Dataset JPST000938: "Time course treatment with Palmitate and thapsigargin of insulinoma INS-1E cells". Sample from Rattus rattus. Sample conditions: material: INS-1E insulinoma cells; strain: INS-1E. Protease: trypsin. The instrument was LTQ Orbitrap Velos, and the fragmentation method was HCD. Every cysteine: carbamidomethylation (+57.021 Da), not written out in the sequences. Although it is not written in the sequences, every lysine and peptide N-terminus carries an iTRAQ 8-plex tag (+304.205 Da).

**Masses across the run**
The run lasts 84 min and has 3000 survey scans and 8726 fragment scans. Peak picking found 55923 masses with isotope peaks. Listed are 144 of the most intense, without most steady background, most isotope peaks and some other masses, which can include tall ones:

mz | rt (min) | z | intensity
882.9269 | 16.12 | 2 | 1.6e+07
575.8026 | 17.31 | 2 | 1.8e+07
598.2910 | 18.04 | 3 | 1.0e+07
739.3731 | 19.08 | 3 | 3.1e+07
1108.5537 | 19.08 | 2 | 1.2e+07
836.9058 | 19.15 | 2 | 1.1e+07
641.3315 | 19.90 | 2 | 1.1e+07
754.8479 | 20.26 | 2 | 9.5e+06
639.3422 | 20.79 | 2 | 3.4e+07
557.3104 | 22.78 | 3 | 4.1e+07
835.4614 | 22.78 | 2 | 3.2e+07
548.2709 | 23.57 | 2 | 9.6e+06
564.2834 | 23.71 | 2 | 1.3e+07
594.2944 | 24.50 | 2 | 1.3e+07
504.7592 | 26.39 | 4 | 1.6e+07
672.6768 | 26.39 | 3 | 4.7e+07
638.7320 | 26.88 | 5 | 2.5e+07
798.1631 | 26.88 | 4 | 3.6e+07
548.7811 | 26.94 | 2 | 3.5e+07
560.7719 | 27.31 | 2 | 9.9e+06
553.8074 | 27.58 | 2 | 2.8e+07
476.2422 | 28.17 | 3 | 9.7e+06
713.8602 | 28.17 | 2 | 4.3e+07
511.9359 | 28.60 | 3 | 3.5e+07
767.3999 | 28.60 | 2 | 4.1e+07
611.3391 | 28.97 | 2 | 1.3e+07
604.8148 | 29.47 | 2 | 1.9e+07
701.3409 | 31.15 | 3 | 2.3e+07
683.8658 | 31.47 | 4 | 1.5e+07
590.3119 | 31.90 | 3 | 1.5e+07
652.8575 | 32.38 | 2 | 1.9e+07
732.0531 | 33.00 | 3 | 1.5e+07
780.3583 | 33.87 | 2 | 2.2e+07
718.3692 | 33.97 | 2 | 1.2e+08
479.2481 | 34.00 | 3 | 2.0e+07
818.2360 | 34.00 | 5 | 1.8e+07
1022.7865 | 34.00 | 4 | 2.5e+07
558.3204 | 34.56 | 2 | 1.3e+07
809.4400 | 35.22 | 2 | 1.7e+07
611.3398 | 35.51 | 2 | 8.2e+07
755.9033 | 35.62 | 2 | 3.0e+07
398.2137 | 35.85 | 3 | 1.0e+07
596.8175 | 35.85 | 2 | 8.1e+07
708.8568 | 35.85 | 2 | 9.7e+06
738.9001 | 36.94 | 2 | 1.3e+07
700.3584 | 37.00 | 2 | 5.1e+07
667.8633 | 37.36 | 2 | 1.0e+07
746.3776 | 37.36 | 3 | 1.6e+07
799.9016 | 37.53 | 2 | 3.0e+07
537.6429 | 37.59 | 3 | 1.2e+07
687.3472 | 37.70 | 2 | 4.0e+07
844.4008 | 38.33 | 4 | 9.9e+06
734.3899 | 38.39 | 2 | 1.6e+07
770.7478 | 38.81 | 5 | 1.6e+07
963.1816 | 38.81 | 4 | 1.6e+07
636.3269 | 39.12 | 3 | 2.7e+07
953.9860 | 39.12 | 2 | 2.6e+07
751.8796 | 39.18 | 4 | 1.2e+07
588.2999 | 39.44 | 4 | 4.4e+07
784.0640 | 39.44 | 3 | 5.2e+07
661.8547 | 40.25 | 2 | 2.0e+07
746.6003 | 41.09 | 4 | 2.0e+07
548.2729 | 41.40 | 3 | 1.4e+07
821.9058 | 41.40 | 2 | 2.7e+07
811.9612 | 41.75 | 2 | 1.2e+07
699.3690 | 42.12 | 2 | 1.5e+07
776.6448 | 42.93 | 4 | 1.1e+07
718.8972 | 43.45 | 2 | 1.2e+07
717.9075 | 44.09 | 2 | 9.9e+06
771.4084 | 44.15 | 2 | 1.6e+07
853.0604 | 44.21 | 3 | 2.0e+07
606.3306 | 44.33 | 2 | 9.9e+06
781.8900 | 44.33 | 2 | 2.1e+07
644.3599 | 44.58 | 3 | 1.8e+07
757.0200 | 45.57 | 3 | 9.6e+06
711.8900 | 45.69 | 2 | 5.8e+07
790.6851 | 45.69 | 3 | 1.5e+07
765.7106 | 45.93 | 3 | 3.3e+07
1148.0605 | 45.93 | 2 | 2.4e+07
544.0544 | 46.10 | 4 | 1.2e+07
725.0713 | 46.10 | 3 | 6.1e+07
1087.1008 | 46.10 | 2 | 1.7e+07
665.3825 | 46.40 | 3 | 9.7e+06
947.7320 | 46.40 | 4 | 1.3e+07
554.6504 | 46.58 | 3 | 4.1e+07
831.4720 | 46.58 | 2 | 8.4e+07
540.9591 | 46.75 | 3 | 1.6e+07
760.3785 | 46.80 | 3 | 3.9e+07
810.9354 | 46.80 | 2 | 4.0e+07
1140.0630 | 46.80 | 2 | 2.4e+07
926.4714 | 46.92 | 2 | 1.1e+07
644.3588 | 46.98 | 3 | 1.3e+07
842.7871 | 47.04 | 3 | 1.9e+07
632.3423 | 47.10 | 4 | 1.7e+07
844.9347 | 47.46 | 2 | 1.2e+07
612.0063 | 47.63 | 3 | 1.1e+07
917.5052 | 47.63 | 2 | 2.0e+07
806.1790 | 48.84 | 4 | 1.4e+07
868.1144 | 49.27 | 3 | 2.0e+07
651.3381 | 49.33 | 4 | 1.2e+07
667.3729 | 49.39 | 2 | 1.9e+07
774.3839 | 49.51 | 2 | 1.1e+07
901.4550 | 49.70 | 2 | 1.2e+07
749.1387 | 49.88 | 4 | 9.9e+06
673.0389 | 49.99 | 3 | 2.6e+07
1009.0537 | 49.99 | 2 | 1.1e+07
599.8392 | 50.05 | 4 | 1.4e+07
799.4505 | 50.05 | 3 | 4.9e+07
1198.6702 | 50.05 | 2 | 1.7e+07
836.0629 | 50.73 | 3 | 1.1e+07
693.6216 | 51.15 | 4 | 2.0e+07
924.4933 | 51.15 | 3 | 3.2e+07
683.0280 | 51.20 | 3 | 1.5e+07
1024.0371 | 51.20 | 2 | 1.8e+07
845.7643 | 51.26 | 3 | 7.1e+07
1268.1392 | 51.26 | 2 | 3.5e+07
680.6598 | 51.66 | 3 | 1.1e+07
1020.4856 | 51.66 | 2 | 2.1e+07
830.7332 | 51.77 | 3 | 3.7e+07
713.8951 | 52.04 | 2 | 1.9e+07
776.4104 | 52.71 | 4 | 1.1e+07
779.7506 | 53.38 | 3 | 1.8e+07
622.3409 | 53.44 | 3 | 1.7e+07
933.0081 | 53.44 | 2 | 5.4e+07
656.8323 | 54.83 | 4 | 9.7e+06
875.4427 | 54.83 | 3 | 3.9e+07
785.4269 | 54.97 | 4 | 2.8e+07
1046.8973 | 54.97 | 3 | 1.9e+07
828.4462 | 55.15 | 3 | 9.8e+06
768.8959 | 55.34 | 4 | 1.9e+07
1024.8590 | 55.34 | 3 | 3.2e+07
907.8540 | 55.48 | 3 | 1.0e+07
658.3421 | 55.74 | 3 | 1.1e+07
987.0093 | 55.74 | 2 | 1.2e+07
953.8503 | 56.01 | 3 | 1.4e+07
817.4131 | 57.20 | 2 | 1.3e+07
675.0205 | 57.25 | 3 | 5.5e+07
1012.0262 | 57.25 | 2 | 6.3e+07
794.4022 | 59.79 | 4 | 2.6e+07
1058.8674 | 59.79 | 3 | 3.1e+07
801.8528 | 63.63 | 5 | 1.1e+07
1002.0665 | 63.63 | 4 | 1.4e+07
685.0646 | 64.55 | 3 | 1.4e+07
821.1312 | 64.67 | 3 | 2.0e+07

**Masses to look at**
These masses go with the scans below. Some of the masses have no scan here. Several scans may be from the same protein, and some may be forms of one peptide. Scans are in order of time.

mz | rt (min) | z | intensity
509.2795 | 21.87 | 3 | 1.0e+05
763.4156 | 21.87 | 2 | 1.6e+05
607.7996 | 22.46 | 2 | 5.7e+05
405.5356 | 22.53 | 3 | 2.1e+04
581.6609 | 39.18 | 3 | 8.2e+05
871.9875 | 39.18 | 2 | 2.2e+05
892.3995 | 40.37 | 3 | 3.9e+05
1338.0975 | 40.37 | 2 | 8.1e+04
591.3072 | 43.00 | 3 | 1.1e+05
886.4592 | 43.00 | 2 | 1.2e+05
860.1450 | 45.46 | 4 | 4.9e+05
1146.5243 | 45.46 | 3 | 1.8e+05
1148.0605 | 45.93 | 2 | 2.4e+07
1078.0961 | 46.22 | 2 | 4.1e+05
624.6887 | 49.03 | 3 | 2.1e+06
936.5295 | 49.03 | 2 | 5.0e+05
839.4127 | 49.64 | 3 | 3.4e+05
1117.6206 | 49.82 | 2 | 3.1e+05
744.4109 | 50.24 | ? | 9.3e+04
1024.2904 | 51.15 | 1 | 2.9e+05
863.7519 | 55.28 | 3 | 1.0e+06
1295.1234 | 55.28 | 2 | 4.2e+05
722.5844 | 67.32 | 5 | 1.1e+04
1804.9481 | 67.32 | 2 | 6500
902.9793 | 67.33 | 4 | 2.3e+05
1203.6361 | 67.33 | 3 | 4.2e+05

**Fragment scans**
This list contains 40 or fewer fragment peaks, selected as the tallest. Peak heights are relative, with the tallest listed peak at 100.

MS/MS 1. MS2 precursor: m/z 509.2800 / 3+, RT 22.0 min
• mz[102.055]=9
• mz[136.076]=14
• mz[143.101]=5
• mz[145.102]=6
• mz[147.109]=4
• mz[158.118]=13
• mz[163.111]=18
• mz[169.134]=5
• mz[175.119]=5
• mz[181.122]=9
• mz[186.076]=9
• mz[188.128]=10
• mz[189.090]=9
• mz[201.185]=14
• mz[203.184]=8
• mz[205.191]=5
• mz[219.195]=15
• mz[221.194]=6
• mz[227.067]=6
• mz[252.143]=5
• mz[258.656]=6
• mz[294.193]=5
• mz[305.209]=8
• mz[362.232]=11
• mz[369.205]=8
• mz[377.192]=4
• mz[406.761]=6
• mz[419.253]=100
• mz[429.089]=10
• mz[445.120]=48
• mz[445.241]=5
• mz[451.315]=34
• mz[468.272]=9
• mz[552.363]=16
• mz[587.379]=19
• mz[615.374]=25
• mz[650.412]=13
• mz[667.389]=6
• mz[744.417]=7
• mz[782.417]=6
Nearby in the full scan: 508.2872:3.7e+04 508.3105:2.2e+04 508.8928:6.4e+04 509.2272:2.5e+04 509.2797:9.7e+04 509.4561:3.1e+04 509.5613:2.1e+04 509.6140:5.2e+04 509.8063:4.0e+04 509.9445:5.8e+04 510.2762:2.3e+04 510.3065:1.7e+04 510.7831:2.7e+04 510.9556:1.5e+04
Explained peaks: 451.315 y1, 552.363 y2, 667.389 y3, 782.417 y4, 362.232 b1, 419.253 b2, 615.374 b4, 744.417 b5, 587.379 a4, 102.055 immonium E, 305.209 cleaved tag
Peptide candidates:
* GGPVEDDTK 99%

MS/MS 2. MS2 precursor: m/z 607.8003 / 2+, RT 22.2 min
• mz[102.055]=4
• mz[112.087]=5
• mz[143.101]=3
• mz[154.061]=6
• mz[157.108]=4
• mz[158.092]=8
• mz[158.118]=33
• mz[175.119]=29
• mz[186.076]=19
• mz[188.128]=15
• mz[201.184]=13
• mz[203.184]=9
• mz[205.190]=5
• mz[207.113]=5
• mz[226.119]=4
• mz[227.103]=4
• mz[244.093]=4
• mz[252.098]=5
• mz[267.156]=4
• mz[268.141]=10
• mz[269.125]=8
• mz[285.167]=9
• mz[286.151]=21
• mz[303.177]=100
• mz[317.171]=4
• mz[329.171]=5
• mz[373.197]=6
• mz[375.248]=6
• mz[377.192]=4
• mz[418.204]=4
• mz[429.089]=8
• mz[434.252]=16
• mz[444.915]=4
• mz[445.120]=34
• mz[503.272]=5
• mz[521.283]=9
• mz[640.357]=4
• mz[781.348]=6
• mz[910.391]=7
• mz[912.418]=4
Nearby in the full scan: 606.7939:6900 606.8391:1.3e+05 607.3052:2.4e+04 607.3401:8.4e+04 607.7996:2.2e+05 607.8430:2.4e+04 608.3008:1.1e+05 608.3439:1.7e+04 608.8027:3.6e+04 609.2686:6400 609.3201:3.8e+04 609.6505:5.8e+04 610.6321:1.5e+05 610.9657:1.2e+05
Explained peaks: 175.119 y1, 303.177 y2, 418.204 y3, 781.348 y6, 434.252 b1, 521.283 b2, 912.418 b5, 157.108 y1-H2O, 158.092 y1-NH3, 285.167 y2-H2O, 286.151 y2-NH3, 503.272 b2-H2O, 640.357 a3, 244.093 int(DQ), 102.055 immonium E, 112.087 immonium R-NH3
Peptide candidates:
* ESFEDQR 99%

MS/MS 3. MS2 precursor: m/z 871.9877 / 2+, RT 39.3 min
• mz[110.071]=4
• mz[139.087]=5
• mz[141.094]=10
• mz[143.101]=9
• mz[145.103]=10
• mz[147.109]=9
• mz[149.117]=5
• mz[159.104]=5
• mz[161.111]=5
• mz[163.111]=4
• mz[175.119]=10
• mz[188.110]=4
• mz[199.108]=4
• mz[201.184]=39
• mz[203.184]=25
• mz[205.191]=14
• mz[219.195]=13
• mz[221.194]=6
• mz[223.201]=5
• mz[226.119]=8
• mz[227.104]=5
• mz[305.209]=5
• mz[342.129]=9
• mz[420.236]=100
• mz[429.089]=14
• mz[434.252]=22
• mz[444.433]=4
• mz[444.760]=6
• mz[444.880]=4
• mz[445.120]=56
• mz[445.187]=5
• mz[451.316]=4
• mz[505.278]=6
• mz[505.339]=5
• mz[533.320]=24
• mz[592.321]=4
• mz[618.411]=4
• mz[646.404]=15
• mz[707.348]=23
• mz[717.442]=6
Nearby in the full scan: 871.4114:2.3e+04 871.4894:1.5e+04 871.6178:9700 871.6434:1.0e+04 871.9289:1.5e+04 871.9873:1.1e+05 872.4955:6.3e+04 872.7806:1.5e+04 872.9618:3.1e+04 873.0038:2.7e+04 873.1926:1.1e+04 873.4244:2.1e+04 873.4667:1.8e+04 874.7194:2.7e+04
Explained peaks: 451.316 y1, 420.236 b1, 533.320 b2, 646.404 b3, 717.442 b4, 618.411 a3, 305.209 cleaved tag
Peptide candidates:
* DILASADTGSGK 90%

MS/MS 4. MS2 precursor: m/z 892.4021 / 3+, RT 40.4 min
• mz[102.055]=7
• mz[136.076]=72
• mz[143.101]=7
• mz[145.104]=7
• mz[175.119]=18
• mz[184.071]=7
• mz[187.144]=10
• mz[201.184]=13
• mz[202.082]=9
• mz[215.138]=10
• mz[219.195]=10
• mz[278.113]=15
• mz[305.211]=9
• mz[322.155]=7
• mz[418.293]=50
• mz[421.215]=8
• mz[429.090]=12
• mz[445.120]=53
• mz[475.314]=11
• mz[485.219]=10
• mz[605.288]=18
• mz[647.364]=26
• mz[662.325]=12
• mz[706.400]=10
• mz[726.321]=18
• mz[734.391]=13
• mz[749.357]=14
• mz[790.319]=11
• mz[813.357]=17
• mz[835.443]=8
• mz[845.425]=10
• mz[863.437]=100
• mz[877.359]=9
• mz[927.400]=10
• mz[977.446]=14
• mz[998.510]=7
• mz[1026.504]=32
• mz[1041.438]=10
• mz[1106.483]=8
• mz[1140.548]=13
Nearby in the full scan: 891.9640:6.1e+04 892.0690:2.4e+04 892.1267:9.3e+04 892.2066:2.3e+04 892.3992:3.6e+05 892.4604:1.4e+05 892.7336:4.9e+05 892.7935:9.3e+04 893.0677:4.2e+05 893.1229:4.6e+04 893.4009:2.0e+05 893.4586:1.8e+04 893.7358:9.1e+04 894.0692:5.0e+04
Explained peaks: 175.119 y1, 322.155 y2, 485.219 y3, 790.319 y6, 877.359 y7, 418.293 b1, 475.314 b2, 647.364 b4, 734.391 b5, 863.437 b6, 1026.504 b7, 1140.548 b8, 421.215 y3-CH4SO, 726.321 y6-CH4SO, 813.357 y7-CH4SO, 927.400 y8-CH4SO, 1041.438 y9-CH4SO, 845.425 b6-H2O, 706.400 a5, 835.443 a6, 998.510 a7, 184.071 int(NS-H2O), 187.144 int(TL-CO), 202.082 int(NS), 215.138 int(TL), 278.113 int(YN), 102.055 immonium E, 136.076 immonium Y, 305.211 cleaved tag
Peptide candidates:
* LGGDSEYNSTLENNSGTM[Oxidation]YM[Oxidation]R 99%

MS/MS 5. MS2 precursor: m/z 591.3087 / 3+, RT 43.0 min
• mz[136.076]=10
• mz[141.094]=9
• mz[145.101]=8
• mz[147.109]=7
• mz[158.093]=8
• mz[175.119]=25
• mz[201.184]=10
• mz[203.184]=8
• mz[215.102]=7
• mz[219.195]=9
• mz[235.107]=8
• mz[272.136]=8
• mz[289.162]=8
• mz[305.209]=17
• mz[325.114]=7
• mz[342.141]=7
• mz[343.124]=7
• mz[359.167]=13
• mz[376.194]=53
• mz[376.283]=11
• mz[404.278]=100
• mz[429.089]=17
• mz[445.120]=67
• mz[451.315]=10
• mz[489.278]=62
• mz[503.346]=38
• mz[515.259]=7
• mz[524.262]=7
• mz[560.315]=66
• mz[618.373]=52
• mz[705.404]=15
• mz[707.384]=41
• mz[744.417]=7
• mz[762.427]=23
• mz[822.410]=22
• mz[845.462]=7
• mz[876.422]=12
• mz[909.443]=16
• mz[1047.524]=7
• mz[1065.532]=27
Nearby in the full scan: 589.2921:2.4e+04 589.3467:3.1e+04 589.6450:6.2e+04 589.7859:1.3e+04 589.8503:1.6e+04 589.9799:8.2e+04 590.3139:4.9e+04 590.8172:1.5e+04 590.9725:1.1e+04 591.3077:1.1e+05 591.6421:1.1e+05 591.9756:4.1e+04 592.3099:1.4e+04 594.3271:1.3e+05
Explained peaks: 175.119 y1, 289.162 y2, 376.194 y3, 489.278 y4, 560.315 y5, 707.384 y6, 822.410 y7, 909.443 y8, 404.278 b1, 503.346 b2, 618.373 b3, 705.404 b4, 762.427 b5, 1065.532 b8, 158.093 y1-NH3, 272.136 y2-NH3, 359.167 y3-NH3, 744.417 b5-H2O, 845.462 b6-H2O, 1047.524 b8-H2O, 376.283 a1, 215.102 int(VD), 305.209 cleaved tag
Peptide candidates:
* VVDSGTSDFAISNR 99%

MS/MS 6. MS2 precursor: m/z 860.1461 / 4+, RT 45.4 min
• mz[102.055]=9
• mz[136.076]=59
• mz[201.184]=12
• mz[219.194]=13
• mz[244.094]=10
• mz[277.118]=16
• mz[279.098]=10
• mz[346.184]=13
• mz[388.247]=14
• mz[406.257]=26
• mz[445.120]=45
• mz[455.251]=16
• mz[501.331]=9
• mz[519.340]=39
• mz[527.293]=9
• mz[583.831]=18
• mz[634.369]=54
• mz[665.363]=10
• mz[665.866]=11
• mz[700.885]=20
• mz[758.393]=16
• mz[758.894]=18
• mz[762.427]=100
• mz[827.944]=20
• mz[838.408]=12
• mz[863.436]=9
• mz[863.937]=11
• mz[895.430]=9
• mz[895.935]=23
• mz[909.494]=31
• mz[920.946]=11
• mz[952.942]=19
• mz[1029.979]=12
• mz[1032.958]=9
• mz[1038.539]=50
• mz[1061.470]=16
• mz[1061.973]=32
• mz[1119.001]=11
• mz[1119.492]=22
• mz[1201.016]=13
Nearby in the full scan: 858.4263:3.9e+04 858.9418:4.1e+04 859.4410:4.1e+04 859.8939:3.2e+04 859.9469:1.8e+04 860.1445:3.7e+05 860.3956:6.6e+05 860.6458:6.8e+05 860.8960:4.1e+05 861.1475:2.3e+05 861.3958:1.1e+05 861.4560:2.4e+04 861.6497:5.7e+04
Explained peaks: 346.184 y3, 527.293 y6^2+, 583.831 y7^2+, 665.363 y8^2+, 700.885 y9^2+, 758.393 y10^2+, 838.408 y11^2+, 895.430 y12^2+, 952.942 y13^2+, 1032.958 y14^2+, 1061.470 y15^2+, 406.257 b1, 519.340 b2, 634.369 b3, 762.427 b4, 909.494 b5, 1038.539 b6, 863.436 y12-CH4SO^2+, 920.946 y13-CH4SO^2+, 501.331 b2-H2O, 244.094 int(DQ), 277.118 int(FE), 279.098 int(YD), 102.055 immonium E, 136.076 immonium Y, 665.866 y8^2+ isotope, 758.894 y10^2+ isotope, 863.937 y12-CH4SO^2+ isotope, 1061.973 y15^2+ isotope
Peptide candidates:
* TIDQFEYDGCDNCDAYLQM[Oxidation]KGNR 99%

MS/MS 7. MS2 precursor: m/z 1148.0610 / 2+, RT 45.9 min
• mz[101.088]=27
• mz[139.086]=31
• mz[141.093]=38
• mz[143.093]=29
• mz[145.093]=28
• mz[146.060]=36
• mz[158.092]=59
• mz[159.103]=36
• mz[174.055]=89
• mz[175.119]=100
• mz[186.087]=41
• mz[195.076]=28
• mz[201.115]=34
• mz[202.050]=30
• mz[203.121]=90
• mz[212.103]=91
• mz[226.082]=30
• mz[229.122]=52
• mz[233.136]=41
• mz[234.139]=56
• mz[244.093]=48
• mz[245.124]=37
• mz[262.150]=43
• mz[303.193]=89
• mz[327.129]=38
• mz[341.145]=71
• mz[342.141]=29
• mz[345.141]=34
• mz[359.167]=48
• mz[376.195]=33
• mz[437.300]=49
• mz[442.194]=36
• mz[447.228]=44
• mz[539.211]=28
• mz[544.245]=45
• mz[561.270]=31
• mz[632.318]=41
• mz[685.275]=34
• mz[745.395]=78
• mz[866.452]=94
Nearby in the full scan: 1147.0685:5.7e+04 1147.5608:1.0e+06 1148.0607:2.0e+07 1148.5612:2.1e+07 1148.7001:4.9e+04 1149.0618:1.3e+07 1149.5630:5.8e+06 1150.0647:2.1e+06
Explained peaks: none
Peptide candidates: no peptide assigned

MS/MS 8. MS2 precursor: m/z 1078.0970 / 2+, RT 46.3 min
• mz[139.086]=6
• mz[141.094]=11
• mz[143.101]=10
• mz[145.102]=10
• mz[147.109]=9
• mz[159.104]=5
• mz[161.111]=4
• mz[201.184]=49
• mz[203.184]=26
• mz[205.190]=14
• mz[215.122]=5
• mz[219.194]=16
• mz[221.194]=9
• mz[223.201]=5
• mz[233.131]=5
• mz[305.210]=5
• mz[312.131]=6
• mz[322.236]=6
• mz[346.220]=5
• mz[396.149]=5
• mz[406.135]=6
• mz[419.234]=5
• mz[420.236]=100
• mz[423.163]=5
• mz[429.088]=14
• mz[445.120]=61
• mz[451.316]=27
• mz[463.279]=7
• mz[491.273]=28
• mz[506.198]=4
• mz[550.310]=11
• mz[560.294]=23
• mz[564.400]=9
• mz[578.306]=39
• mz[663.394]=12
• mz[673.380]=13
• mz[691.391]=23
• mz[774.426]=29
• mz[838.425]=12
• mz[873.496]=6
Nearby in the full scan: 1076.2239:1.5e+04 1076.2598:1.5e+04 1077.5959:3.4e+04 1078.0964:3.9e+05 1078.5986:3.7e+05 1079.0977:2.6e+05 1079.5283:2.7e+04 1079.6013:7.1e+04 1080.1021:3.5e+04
Explained peaks: none
Peptide candidates: no reliable match

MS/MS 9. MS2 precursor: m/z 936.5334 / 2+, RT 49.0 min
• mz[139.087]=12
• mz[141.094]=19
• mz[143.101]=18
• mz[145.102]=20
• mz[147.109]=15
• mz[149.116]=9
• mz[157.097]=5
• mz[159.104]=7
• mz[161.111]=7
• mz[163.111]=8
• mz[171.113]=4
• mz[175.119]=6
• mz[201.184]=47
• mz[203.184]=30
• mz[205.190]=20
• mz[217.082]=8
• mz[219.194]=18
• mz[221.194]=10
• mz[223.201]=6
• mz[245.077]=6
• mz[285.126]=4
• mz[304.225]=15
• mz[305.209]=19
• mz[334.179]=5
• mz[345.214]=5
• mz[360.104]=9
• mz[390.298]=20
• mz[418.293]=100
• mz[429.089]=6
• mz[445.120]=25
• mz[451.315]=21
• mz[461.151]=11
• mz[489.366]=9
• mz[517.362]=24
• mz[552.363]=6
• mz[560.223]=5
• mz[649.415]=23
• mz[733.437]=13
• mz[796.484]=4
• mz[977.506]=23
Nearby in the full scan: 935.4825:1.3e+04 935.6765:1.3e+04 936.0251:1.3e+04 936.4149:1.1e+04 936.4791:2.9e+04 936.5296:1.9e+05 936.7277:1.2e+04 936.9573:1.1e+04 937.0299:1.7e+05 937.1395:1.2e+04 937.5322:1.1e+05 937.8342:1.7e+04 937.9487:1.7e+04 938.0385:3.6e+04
Explained peaks: 451.315 y1, 552.363 y2, 649.415 y3, 796.484 y4, 418.293 b1, 517.362 b2, 733.437 b4, 977.506 b6, 390.298 a1, 489.366 a2, 360.104 int(DED), 461.151 int(TDED), 305.209 cleaved tag
Peptide candidates:
* LVTDEDVFPTK 99%

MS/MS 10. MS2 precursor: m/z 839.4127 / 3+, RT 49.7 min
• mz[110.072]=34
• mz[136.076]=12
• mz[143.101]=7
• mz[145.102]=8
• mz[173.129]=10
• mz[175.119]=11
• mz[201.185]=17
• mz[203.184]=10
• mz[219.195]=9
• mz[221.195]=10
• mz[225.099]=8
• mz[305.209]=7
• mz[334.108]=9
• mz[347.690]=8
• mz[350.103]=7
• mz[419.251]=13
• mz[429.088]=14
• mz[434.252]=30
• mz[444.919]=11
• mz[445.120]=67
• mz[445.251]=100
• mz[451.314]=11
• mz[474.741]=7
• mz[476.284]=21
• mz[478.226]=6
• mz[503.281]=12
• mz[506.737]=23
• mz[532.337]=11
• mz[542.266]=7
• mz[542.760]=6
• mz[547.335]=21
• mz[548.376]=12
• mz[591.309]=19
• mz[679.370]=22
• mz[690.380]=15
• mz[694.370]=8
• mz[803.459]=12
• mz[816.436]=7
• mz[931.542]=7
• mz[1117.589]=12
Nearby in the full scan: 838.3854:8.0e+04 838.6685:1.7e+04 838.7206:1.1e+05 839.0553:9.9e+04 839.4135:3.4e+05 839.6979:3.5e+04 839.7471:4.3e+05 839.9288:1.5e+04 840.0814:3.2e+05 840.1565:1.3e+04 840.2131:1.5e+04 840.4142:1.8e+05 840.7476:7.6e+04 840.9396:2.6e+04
Explained peaks: 175.119 y1, 476.284 y4, 591.309 y5, 690.380 y6, 803.459 y7, 1117.589 y10, 419.251 b1, 532.337 b2, 679.370 b3, 334.108 int(M[Oxidation]EG), 305.209 cleaved tag
Peptide candidates:
* NLM[Oxidation]M[Oxidation]EGAASSAGEQLVDLTSR 99%

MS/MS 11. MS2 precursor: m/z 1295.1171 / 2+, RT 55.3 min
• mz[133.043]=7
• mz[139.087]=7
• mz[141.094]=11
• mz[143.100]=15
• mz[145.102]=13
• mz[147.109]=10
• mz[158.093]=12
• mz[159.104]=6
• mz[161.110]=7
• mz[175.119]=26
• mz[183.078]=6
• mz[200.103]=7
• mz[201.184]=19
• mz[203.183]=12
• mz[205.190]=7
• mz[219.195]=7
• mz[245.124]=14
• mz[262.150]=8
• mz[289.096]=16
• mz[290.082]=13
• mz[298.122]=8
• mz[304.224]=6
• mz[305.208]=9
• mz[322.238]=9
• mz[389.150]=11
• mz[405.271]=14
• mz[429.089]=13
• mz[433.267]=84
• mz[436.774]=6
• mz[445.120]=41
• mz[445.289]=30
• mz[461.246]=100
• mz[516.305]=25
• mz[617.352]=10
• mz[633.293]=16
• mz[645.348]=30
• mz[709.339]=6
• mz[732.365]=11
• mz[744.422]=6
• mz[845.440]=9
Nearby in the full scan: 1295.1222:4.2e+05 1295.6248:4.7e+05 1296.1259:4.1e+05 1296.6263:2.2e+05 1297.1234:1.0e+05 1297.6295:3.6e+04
Explained peaks: 175.119 y1, 262.150 y2, 461.246 y4, 633.293 y6, 732.365 y7, 845.440 y8, 433.267 b1, 709.339 b3, 158.093 y1-NH3, 245.124 y2-NH3, 516.305 b2-CH4SO, 645.348 b3-CH4SO, 744.422 b4-CH4SO, 405.271 a1, 200.103 int(AQ), 289.096 int(CGA), 290.082 int(CE), 389.150 int(EVC), 133.043 immonium C(cam), 305.208 cleaved tag
Peptide candidates:
* QM[Oxidation]EVCEVCGAFLIVGDAQSR 90%

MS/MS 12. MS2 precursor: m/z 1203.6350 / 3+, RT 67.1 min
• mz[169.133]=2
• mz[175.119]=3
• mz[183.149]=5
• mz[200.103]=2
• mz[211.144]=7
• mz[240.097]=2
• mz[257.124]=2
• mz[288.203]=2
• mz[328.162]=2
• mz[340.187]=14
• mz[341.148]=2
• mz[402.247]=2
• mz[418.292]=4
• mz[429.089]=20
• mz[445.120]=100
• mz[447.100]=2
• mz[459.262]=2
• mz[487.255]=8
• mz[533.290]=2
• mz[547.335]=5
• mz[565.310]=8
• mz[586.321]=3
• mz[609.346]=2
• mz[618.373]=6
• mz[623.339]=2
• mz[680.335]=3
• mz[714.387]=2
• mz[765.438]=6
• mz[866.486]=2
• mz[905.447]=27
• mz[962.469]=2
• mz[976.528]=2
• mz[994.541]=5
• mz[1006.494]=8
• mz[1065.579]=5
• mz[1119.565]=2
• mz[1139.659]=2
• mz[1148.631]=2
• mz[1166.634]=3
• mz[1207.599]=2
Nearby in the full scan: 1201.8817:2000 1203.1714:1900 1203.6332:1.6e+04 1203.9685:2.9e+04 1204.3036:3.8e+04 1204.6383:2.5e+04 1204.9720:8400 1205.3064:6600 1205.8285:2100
Explained peaks: 175.119 y1, 288.203 y2, 402.247 y3, 565.310 y4, 680.335 y5, 905.447 y7, 1006.494 y8, 1119.565 y9, 418.292 b1, 547.335 b2, 618.373 b3, 765.438 b4, 866.486 b5, 994.541 b6, 1065.579 b7, 1166.634 b8, 976.528 b6-H2O, 1148.631 b8-H2O, 328.162 int(QQA), 340.187 int(PLE), 341.148 int(PQD), 487.255 int(PLEF), 586.321 int(PLEFV), 714.387 int(PLEFVQ)
Peptide candidates:
* LEAFTQATPVPLEFVQQAQSLTPQDYNLR 99%

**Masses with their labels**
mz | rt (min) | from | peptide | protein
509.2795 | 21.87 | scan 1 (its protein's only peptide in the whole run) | GGPVEDDTK | Gnl2 (rests on one peptide)
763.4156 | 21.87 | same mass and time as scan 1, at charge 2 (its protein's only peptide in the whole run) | GGPVEDDTK | Gnl2 (rests on one peptide)
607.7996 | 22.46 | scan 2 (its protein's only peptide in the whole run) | ESFEDQR | Cwf19l2 (rests on one peptide)
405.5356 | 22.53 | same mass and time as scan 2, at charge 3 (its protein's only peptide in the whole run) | ESFEDQR | Cwf19l2 (rests on one peptide)
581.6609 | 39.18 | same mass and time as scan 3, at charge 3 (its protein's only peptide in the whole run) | DILASADTGSGK | Ddx59 (rests on one peptide)
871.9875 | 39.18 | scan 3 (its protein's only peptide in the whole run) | DILASADTGSGK | Ddx59 (rests on one peptide)
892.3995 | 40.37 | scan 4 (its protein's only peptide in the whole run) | LGGDSEYNSTLENNSGTM[Oxidation]YM[Oxidation]R | Bptf (rests on one peptide)
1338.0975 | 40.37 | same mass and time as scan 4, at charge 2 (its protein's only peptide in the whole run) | LGGDSEYNSTLENNSGTM[Oxidation]YM[Oxidation]R | Bptf (rests on one peptide)
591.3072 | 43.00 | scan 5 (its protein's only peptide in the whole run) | VVDSGTSDFAISNR | Man2a2 (rests on one peptide)
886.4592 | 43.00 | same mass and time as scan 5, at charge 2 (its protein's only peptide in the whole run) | VVDSGTSDFAISNR | Man2a2 (rests on one peptide)
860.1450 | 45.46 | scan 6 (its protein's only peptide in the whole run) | TIDQFEYDGCDNCDAYLQM[Oxidation]KGNR | Supt4h1 (rests on one peptide)
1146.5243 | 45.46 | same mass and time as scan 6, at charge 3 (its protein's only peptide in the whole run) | TIDQFEYDGCDNCDAYLQM[Oxidation]KGNR | Supt4h1 (rests on one peptide)
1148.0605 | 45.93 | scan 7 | not assigned | -
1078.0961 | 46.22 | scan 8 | not assigned | -
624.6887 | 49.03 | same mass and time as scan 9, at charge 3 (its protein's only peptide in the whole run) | LVTDEDVFPTK | Mob2 (rests on one peptide)
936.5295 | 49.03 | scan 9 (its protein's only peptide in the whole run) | LVTDEDVFPTK | Mob2 (rests on one peptide)
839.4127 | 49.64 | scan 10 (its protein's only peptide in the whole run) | NLM[Oxidation]M[Oxidation]EGAASSAGEQLVDLTSR | Smg1 (rests on one peptide)
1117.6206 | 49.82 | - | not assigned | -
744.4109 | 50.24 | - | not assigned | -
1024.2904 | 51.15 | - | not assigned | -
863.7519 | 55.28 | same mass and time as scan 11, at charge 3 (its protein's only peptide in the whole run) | QM[Oxidation]EVCEVCGAFLIVGDAQSR | Luc7l3 (rests on one peptide)
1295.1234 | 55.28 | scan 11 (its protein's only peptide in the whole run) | QM[Oxidation]EVCEVCGAFLIVGDAQSR | Luc7l3 (rests on one peptide)
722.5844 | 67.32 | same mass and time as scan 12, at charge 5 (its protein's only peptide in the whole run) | LEAFTQATPVPLEFVQQAQSLTPQDYNLR | Prrc1 (rests on one peptide)
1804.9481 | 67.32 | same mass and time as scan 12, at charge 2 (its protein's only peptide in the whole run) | LEAFTQATPVPLEFVQQAQSLTPQDYNLR | Prrc1 (rests on one peptide)
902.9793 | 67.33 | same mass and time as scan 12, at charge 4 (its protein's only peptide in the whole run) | LEAFTQATPVPLEFVQQAQSLTPQDYNLR | Prrc1 (rests on one peptide)
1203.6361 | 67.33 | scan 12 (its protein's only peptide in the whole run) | LEAFTQATPVPLEFVQQAQSLTPQDYNLR | Prrc1 (rests on one peptide)